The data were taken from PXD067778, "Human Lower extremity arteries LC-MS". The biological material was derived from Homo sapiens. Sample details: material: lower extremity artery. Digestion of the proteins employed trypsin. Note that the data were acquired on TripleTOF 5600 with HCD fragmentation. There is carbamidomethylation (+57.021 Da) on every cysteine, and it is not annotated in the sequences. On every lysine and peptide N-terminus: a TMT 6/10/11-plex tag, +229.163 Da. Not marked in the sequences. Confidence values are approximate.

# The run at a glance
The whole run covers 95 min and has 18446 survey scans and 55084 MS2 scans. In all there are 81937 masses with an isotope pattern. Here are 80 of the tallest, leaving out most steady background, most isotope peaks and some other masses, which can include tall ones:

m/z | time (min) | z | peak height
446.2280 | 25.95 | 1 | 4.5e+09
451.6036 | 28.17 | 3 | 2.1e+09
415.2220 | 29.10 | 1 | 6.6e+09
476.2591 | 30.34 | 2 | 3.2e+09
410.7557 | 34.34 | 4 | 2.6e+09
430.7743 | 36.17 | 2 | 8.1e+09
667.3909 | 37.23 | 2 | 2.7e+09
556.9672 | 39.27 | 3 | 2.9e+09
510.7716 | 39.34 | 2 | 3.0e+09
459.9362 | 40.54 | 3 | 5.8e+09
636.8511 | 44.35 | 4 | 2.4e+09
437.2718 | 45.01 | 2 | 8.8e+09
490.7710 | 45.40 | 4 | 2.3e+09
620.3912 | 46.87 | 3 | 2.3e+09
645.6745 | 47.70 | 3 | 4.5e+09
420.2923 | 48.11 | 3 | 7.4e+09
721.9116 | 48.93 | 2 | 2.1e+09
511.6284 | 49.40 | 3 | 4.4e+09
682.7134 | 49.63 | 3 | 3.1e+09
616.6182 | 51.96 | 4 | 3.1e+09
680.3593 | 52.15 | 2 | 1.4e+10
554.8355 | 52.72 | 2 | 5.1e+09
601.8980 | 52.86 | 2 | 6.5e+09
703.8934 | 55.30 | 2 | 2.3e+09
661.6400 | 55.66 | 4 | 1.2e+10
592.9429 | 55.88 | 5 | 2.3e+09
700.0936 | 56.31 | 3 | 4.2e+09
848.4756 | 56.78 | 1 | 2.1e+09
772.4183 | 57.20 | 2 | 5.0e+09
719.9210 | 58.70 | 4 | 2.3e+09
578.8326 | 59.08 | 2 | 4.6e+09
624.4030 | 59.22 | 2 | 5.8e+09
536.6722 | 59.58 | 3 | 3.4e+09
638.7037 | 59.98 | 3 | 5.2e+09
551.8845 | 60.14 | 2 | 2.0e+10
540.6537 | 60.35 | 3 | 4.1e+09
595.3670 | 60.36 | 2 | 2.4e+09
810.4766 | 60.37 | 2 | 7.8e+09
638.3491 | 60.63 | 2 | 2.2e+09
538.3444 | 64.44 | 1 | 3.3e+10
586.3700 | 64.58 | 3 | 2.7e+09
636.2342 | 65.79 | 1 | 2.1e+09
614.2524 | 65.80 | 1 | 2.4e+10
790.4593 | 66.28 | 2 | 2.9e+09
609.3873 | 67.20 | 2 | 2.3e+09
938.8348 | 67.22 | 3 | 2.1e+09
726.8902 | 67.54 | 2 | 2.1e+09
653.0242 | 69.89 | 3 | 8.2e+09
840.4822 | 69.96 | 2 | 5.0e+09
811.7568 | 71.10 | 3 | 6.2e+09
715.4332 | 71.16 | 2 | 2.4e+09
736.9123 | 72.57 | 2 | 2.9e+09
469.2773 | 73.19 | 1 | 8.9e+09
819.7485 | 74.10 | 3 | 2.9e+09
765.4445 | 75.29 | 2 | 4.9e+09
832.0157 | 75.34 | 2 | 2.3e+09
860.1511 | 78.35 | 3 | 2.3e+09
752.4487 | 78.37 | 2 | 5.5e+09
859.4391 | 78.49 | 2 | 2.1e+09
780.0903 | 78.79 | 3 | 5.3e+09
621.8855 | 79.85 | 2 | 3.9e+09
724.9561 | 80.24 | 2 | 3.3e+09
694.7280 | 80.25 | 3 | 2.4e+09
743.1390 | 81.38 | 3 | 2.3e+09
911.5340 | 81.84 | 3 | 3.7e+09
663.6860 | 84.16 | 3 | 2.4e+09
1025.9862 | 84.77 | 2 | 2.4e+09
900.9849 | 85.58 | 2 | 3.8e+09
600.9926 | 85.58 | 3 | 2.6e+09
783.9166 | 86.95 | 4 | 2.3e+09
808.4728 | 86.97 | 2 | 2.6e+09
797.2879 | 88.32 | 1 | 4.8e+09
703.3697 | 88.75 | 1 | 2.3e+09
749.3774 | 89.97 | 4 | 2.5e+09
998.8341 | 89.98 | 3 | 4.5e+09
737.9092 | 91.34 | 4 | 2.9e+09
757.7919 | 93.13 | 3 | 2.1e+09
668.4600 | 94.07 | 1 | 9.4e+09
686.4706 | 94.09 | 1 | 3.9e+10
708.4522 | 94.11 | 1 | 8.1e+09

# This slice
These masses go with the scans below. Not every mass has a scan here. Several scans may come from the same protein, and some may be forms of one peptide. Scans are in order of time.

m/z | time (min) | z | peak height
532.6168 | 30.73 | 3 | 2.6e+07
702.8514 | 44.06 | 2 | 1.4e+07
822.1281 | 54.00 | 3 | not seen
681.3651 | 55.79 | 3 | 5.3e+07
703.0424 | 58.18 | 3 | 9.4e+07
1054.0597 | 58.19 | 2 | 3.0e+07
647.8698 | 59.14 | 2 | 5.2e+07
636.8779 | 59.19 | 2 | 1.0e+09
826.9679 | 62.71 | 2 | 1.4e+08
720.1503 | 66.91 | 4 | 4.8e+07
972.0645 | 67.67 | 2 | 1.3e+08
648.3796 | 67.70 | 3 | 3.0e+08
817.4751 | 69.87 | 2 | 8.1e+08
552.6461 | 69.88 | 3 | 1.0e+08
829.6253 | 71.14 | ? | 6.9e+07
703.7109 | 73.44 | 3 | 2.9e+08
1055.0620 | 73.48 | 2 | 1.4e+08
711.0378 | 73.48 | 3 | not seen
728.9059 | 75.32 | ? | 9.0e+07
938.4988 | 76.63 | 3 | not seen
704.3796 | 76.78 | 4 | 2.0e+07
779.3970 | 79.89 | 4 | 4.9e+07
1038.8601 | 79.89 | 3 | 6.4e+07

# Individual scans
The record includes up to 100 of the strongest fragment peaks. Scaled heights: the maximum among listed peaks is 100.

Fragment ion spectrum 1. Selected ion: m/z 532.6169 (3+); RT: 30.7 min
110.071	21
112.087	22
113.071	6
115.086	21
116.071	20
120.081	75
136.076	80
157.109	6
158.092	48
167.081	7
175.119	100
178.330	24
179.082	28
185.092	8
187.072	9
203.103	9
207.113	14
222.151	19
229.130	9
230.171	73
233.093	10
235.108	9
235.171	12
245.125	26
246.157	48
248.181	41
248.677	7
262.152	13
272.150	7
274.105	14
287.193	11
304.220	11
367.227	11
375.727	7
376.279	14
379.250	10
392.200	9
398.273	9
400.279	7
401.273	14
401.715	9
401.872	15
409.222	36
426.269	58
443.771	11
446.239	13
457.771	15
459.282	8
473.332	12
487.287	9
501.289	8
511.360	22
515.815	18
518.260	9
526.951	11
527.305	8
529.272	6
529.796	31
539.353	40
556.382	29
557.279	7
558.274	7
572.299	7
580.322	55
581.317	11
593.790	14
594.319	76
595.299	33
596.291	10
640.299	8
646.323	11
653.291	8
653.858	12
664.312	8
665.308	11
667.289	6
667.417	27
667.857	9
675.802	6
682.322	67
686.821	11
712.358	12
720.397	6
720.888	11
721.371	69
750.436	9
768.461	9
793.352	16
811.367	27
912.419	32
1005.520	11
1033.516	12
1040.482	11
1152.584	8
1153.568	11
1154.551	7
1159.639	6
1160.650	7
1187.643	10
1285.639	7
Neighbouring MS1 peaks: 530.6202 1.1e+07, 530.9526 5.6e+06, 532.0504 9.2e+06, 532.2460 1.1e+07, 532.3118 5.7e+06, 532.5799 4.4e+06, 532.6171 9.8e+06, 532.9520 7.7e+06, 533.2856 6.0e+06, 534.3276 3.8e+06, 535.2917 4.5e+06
Matches:
1. GRLQTESGEFSR (99%)
Annotation: 112.087 (immonium R-NH3), 120.081 (immonium F), 157.109 (y1-H2O+), 158.092 (y1-NH3+), 175.119 (y1+), 187.072 (int. GE), 207.113 (int. FS-CO), 222.151 (b2++), 230.171 (intact tag), 235.108 (int. FS), 245.125 (y2-NH3+), 262.152 (y2+), 274.105 (int. ESG), 287.193 (b1+), 392.200 (y3-NH3+), 409.222 (y3+), 426.269 (b2-NH3+), 457.771 (b6++), 501.289 (b7++), 526.951 (parent-NH3+++), 529.796 (b8++), 539.353 (b3-NH3+), 556.382 (b3+), 594.319 (b9++), 595.299 (y5+), 646.323 (y11-H2O++), 664.312 (y6-H2O+), 665.308 (y6-NH3+), 667.417 (b4-NH3+), 667.857 (b10++), 682.322 (y6+), 768.461 (b5-NH3+), 793.352 (y7-H2O+), 811.367 (y7+), 912.419 (y8+), 1040.482 (y9+), 1153.568 (y10+), 1159.639 (a9+), 1160.650 (a9+ iso1), 1187.643 (b9+)

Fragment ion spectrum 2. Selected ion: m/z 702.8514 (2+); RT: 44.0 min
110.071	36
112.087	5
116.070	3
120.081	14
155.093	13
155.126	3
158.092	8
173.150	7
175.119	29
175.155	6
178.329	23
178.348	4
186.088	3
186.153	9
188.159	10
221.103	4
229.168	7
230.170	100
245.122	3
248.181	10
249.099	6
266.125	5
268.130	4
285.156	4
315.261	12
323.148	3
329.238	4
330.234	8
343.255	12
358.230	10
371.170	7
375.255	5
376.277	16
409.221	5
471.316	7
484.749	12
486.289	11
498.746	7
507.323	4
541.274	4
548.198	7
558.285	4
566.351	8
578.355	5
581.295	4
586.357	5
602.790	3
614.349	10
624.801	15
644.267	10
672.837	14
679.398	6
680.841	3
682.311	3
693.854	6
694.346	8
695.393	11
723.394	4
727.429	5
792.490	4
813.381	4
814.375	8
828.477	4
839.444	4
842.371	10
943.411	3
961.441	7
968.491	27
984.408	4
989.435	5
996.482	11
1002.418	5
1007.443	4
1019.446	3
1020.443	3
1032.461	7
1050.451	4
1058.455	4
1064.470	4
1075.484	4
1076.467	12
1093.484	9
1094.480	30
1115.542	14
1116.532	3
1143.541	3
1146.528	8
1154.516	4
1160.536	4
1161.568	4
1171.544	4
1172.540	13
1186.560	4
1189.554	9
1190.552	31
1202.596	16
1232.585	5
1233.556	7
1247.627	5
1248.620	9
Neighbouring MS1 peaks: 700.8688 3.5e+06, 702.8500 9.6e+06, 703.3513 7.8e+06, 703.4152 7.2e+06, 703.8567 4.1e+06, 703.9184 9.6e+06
Matches:
1. LQTESGEFSR, carrying a sodium ion in place of a proton (+21.982 Da) at an undetermined site (40%)
2. none of these (60%)
Annotation: 112.087 (immonium R-NH3), 120.081 (immonium F), 158.092 (y1-NH3+), 175.119 (y1+), 230.170 (intact tag), 245.122 (y2-NH3+), 315.261 (a1+), 343.255 (b1+), 409.221 (y3+), 471.316 (b2+), 682.311 (y6+), 693.854 (parent-H2O++), 694.346 (parent-NH3++), 695.393 (a4+), 723.394 (b4+), 968.491 (a7+), 996.482 (b7+), 1143.541 (b8+)

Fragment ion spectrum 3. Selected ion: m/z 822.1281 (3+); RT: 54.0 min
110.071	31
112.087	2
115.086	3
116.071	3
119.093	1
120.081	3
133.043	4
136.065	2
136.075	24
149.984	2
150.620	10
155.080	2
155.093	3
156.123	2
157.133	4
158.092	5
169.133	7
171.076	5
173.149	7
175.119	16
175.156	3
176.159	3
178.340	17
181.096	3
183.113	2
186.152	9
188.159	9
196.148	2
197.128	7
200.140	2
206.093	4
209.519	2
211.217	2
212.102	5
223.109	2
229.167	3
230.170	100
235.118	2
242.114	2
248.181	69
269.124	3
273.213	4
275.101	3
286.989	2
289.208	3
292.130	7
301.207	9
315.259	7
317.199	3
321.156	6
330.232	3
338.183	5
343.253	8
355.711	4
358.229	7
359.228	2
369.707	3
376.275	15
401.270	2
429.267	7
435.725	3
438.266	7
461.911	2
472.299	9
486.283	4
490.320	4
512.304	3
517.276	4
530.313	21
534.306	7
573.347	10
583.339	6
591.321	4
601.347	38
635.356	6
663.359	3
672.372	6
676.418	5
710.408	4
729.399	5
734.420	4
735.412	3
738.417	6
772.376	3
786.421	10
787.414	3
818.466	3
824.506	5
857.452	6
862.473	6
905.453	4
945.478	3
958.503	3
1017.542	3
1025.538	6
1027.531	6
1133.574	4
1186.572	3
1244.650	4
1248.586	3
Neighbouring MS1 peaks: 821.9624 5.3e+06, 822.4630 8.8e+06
Matches:
1. LEEAGGATSAQIEMNKK (98%)
Annotation: 230.170 (intact tag), 315.259 (a1+), 343.253 (b1+), 376.275 (y1+), 472.299 (b2+), 573.347 (a3+), 583.339 (b3-H2O+), 601.347 (b3+), 672.372 (b4+), 729.399 (b5+), 786.421 (b6+), 857.452 (b7+), 958.503 (b8+), 1027.531 (b9-H2O+), 1244.650 (b11+)

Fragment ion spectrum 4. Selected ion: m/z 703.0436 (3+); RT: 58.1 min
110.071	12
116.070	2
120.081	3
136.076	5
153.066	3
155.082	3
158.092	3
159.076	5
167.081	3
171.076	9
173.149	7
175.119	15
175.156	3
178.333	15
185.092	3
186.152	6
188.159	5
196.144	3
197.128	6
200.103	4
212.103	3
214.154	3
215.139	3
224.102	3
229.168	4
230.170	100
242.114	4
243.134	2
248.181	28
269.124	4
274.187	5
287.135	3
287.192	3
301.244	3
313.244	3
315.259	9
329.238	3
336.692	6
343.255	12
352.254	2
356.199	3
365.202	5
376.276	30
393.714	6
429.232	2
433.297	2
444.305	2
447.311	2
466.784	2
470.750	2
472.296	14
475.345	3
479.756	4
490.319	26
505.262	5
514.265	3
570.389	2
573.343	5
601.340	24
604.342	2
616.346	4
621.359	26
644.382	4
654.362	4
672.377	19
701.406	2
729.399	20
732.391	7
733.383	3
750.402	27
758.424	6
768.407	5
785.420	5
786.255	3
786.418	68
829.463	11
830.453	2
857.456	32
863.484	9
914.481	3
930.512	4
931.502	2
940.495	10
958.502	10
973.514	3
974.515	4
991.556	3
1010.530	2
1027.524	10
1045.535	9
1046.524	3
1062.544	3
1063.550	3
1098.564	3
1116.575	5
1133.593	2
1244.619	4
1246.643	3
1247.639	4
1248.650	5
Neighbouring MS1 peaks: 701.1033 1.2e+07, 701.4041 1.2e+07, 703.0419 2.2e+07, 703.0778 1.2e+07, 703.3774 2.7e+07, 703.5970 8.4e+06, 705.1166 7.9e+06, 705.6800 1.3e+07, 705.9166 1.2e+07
Compared with scan 3, the neutral mass is about 357.25 Da lighter. The peaks in common include that scan's b2+, b3+, b4+, b5+, b6+, b7+, b8+ and y1+.
Matches:
1. LEEAGGATSAQIEMNK (99%)
Annotation: 159.076 (int. SA), 200.103 (int. AQ), 215.139 (int. IE-CO), 230.170 (intact tag), 243.134 (int. IE), 269.124 (int. SAQ-H2O), 287.135 (int. SAQ), 315.259 (a1+), 343.255 (b1+), 376.276 (y1+), 444.305 (a2+), 472.296 (b2+), 490.319 (y2+), 573.343 (a3+), 601.340 (b3+), 621.359 (y3+), 644.382 (a4+), 654.362 (b4-H2O+), 672.377 (b4+), 701.406 (a5+), 729.399 (b5+), 732.391 (y4-H2O+), 750.402 (y4+), 758.424 (a6+), 768.407 (b6-H2O+), 786.418 (b6+), 829.463 (a7+), 857.456 (b7+), 863.484 (y5+), 930.512 (a8+), 940.495 (b8-H2O+), 958.502 (b8+), 974.515 (y6-NH3+), 1027.524 (b9-H2O+), 1045.535 (b9+), 1098.564 (b10-H2O+), 1116.575 (b10+)

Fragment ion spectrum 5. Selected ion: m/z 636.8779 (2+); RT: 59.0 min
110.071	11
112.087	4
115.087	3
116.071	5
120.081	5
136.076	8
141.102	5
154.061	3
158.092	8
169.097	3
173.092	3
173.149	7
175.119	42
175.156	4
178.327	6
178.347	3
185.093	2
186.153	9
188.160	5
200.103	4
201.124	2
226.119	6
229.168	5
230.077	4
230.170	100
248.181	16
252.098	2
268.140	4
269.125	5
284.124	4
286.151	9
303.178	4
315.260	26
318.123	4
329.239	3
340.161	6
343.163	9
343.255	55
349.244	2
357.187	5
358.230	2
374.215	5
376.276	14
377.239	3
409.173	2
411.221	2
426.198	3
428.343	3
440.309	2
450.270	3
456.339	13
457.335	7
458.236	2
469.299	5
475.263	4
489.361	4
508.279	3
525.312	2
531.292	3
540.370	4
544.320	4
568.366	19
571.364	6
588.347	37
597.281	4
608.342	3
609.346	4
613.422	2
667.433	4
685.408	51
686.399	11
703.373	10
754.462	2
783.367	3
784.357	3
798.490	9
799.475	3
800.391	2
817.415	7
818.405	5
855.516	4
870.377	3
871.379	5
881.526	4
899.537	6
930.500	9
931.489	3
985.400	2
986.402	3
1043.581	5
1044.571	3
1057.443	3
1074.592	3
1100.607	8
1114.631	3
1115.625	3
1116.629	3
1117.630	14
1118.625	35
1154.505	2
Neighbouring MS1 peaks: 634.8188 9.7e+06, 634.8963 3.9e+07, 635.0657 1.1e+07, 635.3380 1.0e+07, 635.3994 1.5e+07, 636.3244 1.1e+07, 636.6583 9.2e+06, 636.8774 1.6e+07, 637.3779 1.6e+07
Matches:
1. LINDLTAQR (99%)
Annotation: 112.087 (immonium R-NH3), 158.092 (y1-NH3+), 175.119 (y1+), 230.170 (intact tag), 286.151 (y2-NH3+), 303.178 (y2+), 315.260 (a1+), 343.163 (int. IND), 343.255 (b1+), 357.187 (y3-NH3+), 374.215 (y3+), 428.343 (a2+), 456.339 (b2+), 458.236 (y4-NH3+), 475.263 (y4+), 588.347 (y5+), 685.408 (b4+), 703.373 (y6+), 798.490 (b5+), 800.391 (y7-NH3+), 817.415 (y7+), 881.526 (b6-H2O+), 899.537 (b6+), 930.500 (y8+)

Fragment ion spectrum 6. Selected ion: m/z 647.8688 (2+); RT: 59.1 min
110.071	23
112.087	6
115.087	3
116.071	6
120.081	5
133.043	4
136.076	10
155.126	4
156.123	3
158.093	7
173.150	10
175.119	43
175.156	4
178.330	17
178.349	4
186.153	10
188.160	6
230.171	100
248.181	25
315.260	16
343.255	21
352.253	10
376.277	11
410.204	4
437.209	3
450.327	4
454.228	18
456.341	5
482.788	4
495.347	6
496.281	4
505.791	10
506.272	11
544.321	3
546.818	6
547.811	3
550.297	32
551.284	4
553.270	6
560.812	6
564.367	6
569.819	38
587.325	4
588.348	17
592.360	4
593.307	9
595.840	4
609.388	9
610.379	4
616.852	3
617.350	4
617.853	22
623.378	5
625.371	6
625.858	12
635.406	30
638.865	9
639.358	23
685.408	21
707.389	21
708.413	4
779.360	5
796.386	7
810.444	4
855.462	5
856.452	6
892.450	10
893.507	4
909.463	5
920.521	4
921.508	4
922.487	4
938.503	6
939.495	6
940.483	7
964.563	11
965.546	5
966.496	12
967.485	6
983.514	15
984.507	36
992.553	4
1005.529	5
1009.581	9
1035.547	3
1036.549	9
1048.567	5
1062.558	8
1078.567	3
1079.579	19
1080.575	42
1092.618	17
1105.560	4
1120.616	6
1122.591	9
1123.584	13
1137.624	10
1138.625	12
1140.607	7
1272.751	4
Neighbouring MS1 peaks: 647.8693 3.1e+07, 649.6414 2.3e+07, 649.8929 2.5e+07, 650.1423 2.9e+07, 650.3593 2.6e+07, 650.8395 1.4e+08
Against scan 5, the neutral mass is about 21.98 Da heavier. Recurring here: that scan's b1+, b2+, y1+ and y5+. Moved by the same mass: scan 5's b4+ to 707.389, b6+ to 921.508.
Matches:
1. LINDLTAQR + a sodium ion in place of a proton (+21.982 Da) (site open) (60%)
2. none of these (40%)
Annotation: 112.087 (immonium R-NH3), 158.093 (y1-NH3+), 175.119 (y1+), 230.171 (intact tag), 315.260 (a1+), 343.255 (b1+), 456.341 (b2+), 588.348 (y5+), 638.865 (parent-H2O++), 639.358 (parent-NH3++), 707.389 (b4+), 921.508 (b6+), 964.563 (a7+), 992.553 (b7+), 1092.618 (a8+), 1120.616 (b8+)

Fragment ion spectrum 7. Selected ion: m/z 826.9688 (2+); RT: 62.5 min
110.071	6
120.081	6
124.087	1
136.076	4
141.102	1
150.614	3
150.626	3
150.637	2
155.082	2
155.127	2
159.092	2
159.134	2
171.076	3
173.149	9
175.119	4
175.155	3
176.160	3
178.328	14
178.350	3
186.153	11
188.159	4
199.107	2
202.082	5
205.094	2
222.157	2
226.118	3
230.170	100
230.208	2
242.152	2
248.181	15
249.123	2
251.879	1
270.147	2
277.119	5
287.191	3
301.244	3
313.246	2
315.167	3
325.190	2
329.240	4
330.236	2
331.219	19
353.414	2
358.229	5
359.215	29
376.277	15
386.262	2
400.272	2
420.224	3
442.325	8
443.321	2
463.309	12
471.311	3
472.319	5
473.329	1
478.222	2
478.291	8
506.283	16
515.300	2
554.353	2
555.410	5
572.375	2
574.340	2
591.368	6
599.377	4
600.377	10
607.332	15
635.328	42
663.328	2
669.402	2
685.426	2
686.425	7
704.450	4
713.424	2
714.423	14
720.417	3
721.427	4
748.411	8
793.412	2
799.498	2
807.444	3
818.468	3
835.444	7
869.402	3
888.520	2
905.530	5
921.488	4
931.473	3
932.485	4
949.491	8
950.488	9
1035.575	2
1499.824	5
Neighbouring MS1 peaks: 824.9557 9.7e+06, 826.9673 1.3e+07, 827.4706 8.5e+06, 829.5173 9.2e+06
Matches:
1. EFEISNLQSK (99%)
Annotation: 120.081 (immonium F), 230.170 (intact tag), 315.167 (int. ISN), 331.219 (a1+), 359.215 (b1+), 376.277 (y1+), 463.309 (y2+), 478.291 (a2+), 506.283 (b2+), 591.368 (y3+), 607.332 (a3+), 635.328 (b3+), 704.450 (y4+), 720.417 (a4+), 748.411 (b4+), 807.444 (a5+), 835.444 (b5+), 905.530 (y6+), 921.488 (a6+), 931.473 (b6-H2O+), 949.491 (b6+), 950.488 (b6+ iso1)

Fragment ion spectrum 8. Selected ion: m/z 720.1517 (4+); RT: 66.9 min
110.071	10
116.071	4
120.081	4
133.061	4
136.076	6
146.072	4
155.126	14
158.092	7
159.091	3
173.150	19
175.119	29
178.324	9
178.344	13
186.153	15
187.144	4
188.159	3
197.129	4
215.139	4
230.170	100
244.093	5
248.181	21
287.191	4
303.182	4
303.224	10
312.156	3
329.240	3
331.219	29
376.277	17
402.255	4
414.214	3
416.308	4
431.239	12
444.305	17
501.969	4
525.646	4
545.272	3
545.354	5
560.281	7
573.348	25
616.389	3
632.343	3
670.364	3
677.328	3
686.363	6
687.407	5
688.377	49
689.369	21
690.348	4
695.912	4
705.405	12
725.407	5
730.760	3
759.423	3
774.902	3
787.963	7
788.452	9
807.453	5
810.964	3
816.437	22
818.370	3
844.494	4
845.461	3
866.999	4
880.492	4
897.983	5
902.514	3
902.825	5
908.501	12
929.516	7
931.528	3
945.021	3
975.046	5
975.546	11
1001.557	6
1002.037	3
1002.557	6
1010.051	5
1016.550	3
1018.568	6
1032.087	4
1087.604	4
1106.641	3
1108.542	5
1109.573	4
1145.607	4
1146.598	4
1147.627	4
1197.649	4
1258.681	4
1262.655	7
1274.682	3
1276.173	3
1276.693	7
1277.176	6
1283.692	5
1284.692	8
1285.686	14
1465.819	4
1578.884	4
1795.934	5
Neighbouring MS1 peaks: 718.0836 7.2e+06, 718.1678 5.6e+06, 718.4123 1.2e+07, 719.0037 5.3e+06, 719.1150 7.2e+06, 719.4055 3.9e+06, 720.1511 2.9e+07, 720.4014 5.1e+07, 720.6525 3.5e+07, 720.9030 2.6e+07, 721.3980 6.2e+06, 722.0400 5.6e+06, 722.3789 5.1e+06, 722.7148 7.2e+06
Matches:
1. TLEDQLSELKSKEEEQQR (99%)
Annotation: 158.092 (y1-NH3+), 175.119 (y1+), 230.170 (intact tag), 303.182 (y2+), 303.224 (a1+), 331.219 (b1+), 414.214 (y3-NH3+), 416.308 (a2+), 431.239 (y3+), 444.305 (b2+), 545.354 (a3+), 560.281 (y4+), 573.348 (b3+), 670.364 (b4-H2O+), 687.407 (b12+++), 688.377 (b4+), 730.760 (y14+++), 816.437 (b5+), 818.370 (y6+), 866.999 (y10++), 929.516 (b6+), 931.528 (y11++), 975.046 (y12++), 975.546 (y12++ iso1), 1016.550 (b7+), 1145.607 (b8+), 1258.681 (b9+), 1262.655 (y8+)

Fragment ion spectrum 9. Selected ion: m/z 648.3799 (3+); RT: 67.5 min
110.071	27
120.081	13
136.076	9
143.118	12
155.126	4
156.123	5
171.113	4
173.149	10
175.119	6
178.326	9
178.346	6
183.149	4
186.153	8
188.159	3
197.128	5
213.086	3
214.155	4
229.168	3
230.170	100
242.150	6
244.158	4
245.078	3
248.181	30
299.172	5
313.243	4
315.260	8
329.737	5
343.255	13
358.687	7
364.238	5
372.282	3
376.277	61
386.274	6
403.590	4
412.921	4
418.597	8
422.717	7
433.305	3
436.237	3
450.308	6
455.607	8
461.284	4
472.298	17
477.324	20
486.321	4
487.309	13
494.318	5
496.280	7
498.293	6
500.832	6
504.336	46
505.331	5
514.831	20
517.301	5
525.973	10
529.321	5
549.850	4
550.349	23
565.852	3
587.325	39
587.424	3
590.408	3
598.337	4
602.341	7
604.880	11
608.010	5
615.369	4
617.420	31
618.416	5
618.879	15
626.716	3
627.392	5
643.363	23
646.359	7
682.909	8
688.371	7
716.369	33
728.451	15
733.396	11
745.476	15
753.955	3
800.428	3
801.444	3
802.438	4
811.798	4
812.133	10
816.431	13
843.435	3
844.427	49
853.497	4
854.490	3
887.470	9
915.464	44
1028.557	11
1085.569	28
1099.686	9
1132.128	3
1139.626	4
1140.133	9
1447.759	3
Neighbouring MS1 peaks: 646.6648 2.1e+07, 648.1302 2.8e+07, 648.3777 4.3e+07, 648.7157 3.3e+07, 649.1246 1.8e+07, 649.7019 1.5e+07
Matches:
1. IEDEQALGIQLQK (99%)
Annotation: 143.118 (int. LG-CO), 171.113 (int. LG), 214.155 (int. IQ-CO), 230.170 (intact tag), 242.150 (int. IQ), 244.158 (y2-NH3++), 245.078 (int. ED), 299.172 (int. GIQ), 315.260 (a1+), 343.255 (b1+), 376.277 (y1+), 472.298 (b2+), 487.309 (y2-NH3+), 504.336 (y2+), 587.325 (b3+), 617.420 (y3+), 688.371 (a4+), 716.369 (b4+), 728.451 (y4-NH3+), 745.476 (y4+), 816.431 (a5+), 844.427 (b5+), 887.470 (a6+), 915.464 (b6+), 1028.557 (b7+), 1085.569 (b8+)

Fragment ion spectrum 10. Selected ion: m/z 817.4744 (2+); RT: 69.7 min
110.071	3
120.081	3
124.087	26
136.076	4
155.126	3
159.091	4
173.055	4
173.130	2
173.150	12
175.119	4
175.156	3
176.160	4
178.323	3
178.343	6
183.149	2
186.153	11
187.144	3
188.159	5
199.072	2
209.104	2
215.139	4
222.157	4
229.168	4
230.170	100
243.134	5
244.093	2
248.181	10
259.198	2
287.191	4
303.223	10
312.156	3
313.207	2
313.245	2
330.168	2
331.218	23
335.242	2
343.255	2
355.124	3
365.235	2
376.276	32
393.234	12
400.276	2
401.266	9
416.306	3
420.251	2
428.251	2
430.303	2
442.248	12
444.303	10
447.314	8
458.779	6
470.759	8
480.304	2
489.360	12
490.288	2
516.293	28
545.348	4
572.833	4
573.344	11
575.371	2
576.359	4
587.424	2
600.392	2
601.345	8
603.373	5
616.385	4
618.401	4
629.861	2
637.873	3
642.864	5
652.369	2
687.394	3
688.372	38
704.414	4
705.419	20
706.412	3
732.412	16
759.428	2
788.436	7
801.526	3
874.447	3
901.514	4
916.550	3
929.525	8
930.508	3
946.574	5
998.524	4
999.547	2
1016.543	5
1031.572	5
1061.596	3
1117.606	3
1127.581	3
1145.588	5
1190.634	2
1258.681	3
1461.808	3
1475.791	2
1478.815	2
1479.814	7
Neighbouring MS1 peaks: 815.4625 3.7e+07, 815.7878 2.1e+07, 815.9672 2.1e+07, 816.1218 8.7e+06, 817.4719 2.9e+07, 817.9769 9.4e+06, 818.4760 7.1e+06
Matches:
1. TLEDQLSELK (50%)
2. TLEDQLSEIK (50%)
Annotation under the best match: 230.170 (intact tag), 303.223 (a1+), 312.156 (int. LSE-H2O), 330.168 (int. LSE), 331.218 (b1+), 376.276 (y1+), 416.306 (a2+), 444.303 (b2+), 489.360 (y2+), 545.348 (a3+), 573.344 (b3+), 600.392 (y3-H2O+), 618.401 (y3+), 652.369 (y9++), 688.372 (b4+), 901.514 (a6+), 929.525 (b6+), 946.574 (y6+), 998.524 (b7-H2O+), 1016.543 (b7+), 1061.596 (y7+), 1127.581 (b8-H2O+), 1145.588 (b8+), 1190.634 (y8+), 1258.681 (b9+)

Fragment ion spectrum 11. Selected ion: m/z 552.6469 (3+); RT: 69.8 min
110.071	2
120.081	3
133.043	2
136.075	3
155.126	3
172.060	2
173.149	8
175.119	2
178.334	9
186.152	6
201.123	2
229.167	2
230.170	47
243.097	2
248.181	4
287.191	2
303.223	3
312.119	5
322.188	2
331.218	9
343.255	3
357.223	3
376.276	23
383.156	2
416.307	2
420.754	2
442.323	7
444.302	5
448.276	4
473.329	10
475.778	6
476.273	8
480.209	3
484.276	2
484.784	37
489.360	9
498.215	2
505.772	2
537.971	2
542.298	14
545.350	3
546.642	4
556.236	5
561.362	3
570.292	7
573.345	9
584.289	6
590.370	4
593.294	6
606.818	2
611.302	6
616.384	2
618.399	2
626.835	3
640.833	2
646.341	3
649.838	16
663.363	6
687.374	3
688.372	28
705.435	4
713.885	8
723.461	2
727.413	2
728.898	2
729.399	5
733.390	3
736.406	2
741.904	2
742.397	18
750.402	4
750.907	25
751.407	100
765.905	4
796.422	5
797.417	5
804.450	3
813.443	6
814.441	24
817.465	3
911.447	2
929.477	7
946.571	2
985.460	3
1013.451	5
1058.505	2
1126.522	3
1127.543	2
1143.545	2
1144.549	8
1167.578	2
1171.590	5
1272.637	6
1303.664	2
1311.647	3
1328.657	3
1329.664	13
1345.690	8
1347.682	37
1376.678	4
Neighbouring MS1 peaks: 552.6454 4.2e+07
Matches: none found

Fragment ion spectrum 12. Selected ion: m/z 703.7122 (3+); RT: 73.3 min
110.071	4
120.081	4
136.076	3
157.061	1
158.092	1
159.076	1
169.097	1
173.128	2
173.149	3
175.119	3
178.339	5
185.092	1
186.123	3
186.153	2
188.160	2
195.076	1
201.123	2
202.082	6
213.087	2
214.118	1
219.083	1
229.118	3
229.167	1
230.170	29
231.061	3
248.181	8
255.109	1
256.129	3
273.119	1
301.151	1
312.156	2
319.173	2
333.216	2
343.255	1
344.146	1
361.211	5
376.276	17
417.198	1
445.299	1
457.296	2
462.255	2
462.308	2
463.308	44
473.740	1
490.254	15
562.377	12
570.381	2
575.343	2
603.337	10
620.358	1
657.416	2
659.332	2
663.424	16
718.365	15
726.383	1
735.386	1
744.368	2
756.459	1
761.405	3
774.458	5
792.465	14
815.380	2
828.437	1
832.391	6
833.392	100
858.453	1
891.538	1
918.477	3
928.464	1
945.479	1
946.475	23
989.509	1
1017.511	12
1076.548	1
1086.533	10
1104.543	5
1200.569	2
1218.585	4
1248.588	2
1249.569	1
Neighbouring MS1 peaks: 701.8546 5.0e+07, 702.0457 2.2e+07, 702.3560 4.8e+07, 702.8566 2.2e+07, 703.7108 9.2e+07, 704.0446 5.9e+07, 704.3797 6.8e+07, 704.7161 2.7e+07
Matches:
1. MEIDDLASNVETVSK (99%)
Annotation: 159.076 (int. AS), 173.128 (int. TV-CO), 186.123 (int. NV-CO), 201.123 (int. TV), 202.082 (int. SN), 214.118 (int. NV), 229.118 (int. ID), 230.170 (intact tag), 231.061 (int. DD), 255.109 (int. ASN-H2O), 273.119 (int. ASN), 301.151 (int. SNV), 333.216 (a1+), 344.146 (int. IDD), 361.211 (b1+), 376.276 (y1+), 417.198 (int. ETVS), 445.299 (y2-H2O+), 462.255 (a2+), 463.308 (y2+), 490.254 (b2+), 562.377 (y3+), 575.343 (a3+), 603.337 (b3+), 663.424 (y4+), 718.365 (b4+), 774.458 (y5-H2O+), 792.465 (y5+), 815.380 (b5-H2O+), 833.392 (b5+), 891.538 (y6+), 918.477 (a6+), 928.464 (b6-H2O+), 946.475 (b6+), 1017.511 (b7+), 1076.548 (a8+), 1086.533 (b8-H2O+), 1104.543 (b8+), 1200.569 (b9-H2O+), 1218.585 (b9+)

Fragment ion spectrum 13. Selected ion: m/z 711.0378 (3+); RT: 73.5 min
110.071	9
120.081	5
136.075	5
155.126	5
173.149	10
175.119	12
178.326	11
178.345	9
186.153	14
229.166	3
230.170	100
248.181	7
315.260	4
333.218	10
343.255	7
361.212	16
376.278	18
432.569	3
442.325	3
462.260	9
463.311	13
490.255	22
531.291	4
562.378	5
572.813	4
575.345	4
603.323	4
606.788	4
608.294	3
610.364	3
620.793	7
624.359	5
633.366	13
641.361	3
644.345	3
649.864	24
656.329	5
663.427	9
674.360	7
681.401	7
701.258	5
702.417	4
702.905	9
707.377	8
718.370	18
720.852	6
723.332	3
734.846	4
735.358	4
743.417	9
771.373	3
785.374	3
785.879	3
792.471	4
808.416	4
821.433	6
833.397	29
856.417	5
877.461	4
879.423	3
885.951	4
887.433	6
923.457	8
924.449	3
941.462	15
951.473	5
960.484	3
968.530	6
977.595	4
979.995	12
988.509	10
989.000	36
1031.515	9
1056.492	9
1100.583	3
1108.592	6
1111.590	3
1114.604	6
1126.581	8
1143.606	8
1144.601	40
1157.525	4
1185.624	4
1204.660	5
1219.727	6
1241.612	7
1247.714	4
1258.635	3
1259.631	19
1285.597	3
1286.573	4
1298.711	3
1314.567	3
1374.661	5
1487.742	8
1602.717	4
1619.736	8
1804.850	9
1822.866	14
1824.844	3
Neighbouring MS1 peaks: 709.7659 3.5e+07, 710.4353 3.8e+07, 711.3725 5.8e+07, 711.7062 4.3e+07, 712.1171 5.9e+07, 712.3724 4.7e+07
Against scan 12, this peptide measures about 21.98 Da heavier. Recurring here: scan 12's b1+, b2+, b4+, b5+, y1+, y2+, y3+ and y4+.
Matches:
1. MEIDDLASNVETVSK with a sodium ion in place of a proton (+21.982 Da) (unlocalised) (90%)
Annotation: 230.170 (intact tag), 333.218 (a1+), 361.212 (b1+), 376.278 (y1+), 462.260 (a2+), 463.311 (y2+), 490.255 (b2+), 562.378 (y3+), 575.345 (a3+), 649.864 (y10++), 663.427 (y4+), 707.377 (y11++), 718.370 (b4+), 821.433 (y13++), 833.397 (b5+), 885.951 (y14++), 1114.604 (y8+), 1185.624 (y9+), 1298.711 (y10+)

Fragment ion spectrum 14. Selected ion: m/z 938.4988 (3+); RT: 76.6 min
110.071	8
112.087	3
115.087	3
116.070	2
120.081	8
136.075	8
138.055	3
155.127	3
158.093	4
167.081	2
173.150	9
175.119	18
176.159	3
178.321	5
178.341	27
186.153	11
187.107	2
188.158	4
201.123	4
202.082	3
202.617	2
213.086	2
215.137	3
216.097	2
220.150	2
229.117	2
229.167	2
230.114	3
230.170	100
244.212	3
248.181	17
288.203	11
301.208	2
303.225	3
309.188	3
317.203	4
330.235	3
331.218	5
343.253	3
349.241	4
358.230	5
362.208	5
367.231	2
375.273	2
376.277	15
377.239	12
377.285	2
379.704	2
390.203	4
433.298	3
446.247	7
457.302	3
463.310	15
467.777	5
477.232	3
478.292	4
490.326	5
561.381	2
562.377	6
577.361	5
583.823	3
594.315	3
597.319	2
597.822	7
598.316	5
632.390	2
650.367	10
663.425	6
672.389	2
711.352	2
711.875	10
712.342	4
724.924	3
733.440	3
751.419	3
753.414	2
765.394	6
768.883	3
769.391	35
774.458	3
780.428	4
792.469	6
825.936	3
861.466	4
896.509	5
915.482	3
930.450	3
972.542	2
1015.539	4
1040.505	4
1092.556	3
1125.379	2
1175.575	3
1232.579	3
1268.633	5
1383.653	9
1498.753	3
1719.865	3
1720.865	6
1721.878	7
Against scan 12, the neutral mass is about 704.36 Da heavier. The peaks in common include that scan's y1+, y2+, y3+, y4+ and y5+. Moved by the same mass: that scan's b7+ to 1721.878 (b11+ here).
Matches:
1. SEMKMEIDDLASNVETVSK (99%)
Annotation: 230.170 (intact tag), 317.203 (b1+), 376.277 (y1+), 446.247 (b2+), 463.310 (y2+), 467.777 (b4++), 562.377 (y3+), 597.822 (b6++), 663.425 (y4+), 711.875 (b8++), 769.391 (b9++), 774.458 (y5-H2O+), 792.469 (y5+), 825.936 (b10++), 1721.878 (b11+)

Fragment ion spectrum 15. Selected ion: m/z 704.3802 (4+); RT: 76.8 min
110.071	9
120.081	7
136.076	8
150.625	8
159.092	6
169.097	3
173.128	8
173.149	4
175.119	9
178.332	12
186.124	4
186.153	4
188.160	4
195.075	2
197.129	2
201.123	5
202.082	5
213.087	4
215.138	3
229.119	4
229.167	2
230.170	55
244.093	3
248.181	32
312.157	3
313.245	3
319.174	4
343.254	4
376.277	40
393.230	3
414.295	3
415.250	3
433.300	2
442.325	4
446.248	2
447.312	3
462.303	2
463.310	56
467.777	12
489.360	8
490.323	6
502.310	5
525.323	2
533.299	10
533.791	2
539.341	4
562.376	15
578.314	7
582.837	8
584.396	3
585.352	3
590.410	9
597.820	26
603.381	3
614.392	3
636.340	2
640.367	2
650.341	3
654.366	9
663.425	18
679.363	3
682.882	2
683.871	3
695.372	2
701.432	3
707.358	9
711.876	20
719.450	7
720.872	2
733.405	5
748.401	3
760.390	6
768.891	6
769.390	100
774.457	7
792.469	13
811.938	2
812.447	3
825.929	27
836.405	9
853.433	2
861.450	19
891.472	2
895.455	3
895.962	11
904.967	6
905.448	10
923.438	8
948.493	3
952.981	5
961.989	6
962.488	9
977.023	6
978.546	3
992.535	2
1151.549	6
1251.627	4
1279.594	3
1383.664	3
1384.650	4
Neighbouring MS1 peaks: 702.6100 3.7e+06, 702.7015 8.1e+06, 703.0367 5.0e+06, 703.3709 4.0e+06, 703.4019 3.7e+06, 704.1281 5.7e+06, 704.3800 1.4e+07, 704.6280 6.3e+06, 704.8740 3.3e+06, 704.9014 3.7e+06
Matches:
1. SEMKMEIDDLASNVETVSK as its M+1 isotope (99%)
Annotation: 173.128 (int. TV-CO), 201.123 (int. TV), 202.082 (int. SN), 229.119 (int. ID), 230.170 (intact tag), 376.277 (y1+), 446.248 (b2+), 463.310 (y2+), 467.777 (b4++), 533.299 (b5++), 562.376 (y3+), 597.820 (b6++), 654.366 (b7++), 663.425 (y4+), 711.876 (b8++), 760.390 (b9-H2O++), 769.390 (b9++), 774.457 (y5-H2O+), 792.469 (y5+), 825.929 (b10++), 861.450 (b11++), 895.962 (b12-H2O++), 904.967 (b12++), 952.981 (b13-H2O++), 961.989 (b13++), 962.488 (b13++ iso1)

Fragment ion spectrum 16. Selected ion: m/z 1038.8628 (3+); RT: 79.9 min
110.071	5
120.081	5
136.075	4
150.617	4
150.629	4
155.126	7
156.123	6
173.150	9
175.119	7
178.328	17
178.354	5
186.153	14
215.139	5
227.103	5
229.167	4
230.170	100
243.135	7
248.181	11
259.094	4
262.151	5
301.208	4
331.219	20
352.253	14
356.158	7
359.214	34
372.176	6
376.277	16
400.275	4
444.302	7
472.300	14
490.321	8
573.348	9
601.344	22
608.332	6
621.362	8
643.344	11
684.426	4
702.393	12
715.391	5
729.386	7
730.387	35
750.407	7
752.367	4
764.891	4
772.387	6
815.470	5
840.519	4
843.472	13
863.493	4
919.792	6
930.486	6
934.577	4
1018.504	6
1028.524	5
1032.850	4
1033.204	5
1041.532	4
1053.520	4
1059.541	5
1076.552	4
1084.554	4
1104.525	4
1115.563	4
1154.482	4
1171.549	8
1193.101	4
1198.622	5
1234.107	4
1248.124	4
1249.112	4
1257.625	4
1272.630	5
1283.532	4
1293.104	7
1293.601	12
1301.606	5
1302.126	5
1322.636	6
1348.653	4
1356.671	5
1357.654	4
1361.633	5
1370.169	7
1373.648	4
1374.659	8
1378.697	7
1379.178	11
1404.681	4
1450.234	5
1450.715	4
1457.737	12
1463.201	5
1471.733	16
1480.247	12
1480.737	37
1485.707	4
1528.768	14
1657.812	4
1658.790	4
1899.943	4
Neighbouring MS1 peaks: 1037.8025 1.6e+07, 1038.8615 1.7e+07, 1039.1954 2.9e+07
Compared with scan 4, this peptide measures about 1007.46 Da heavier. Shared peaks include that scan's y1+, y2+ and y3+.
Matches:
1. ELEEISERLEEAGGATSAQIEMNK, carrying a sodium ion in place of a proton (+21.982 Da) at an undetermined site (90%)
Annotation: 230.170 (intact tag), 331.219 (a1+), 359.214 (b1+), 372.176 (int. LEE), 376.277 (y1+), 444.302 (a2+), 472.300 (b2+), 490.321 (y2+), 573.348 (a3+), 601.344 (b3+), 608.332 (b8++), 621.362 (y3+), 702.393 (a4+), 729.386 (b10++), 730.387 (b4+), 764.891 (y13++), 772.387 (y4+), 815.470 (a5+), 843.472 (b5+), 1028.524 (y17++), 1032.850 (parent-H2O+++), 1033.204 (parent-NH3+++), 1041.532 (b7-H2O+), 1059.541 (b7+), 1084.554 (y7+), 1115.563 (b19++), 1193.101 (y20++), 1198.622 (b8-NH3+), 1249.112 (y21-NH3++), 1257.625 (y21++), 1361.633 (b23-NH3++), 1370.169 (b23++), 1378.697 (y23++), 1457.737 (y12+), 1528.768 (y13+), 1657.812 (y14+), 1899.943 (y16+)

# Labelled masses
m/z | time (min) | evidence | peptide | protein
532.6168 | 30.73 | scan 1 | GRLQTESGEFSR | MYH2
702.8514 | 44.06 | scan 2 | LQTESGEFSR and a sodium ion in place of a proton (+21.982 Da), position not fixed by the fragments (only a guess) | MYH2, if the peptide is right
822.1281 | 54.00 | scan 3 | LEEAGGATSAQIEMNKK | MYH2 (or a close relative)
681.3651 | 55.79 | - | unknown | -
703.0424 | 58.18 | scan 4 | LEEAGGATSAQIEMNK | MYH2 (or a close relative)
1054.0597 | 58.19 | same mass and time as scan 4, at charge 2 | LEEAGGATSAQIEMNK | MYH2 (or a close relative)
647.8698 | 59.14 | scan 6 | LINDLTAQR with a sodium ion in place of a proton (+21.982 Da); the site is not settled (uncertain) | MYH2 (or a close relative), if the peptide is right
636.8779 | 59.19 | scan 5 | LINDLTAQR | MYH2 (or a close relative)
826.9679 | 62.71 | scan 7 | EFEISNLQSK | MYH2
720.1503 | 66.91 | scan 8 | TLEDQLSELKSKEEEQQR | MYH2
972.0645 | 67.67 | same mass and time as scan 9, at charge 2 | IEDEQALGIQLQK | MYH2
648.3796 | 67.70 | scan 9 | IEDEQALGIQLQK | MYH2
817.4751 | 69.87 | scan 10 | TLEDQLSELK (I or L uncertain) | MYH2 (or a close relative)
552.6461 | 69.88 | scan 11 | unknown | -
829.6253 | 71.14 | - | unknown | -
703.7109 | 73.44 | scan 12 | MEIDDLASNVETVSK | MYH2
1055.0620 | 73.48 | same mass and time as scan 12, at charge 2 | MEIDDLASNVETVSK | MYH2
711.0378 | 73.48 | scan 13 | MEIDDLASNVETVSK plus a sodium ion in place of a proton (+21.982 Da), site not determined | MYH2
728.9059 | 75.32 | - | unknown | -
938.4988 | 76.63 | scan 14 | SEMKMEIDDLASNVETVSK | MYH2
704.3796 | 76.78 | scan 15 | SEMKMEIDDLASNVETVSK as its M+1 isotope | MYH2
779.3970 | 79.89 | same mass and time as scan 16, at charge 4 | ELEEISERLEEAGGATSAQIEMNK with a sodium ion in place of a proton (+21.982 Da) (unlocalised) | MYH2 (or a close relative)
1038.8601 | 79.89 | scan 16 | ELEEISERLEEAGGATSAQIEMNK with a sodium ion in place of a proton (+21.982 Da); the site is not settled | MYH2 (or a close relative)

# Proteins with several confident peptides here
- Scans 1, 3, 4, 5, 7, 8, 9, 10, 12, 13, 14, 15 and 16: 11 peptides of Myosin-2 (MYH2, Q9UKX2). These scans cover residues 1090-1112, 1148-1172, 1228-1246 and 1257-1295 of its 1941 residues. 5 of the peptides could also come from a close relative. Scans 2 and 6 may belong here too.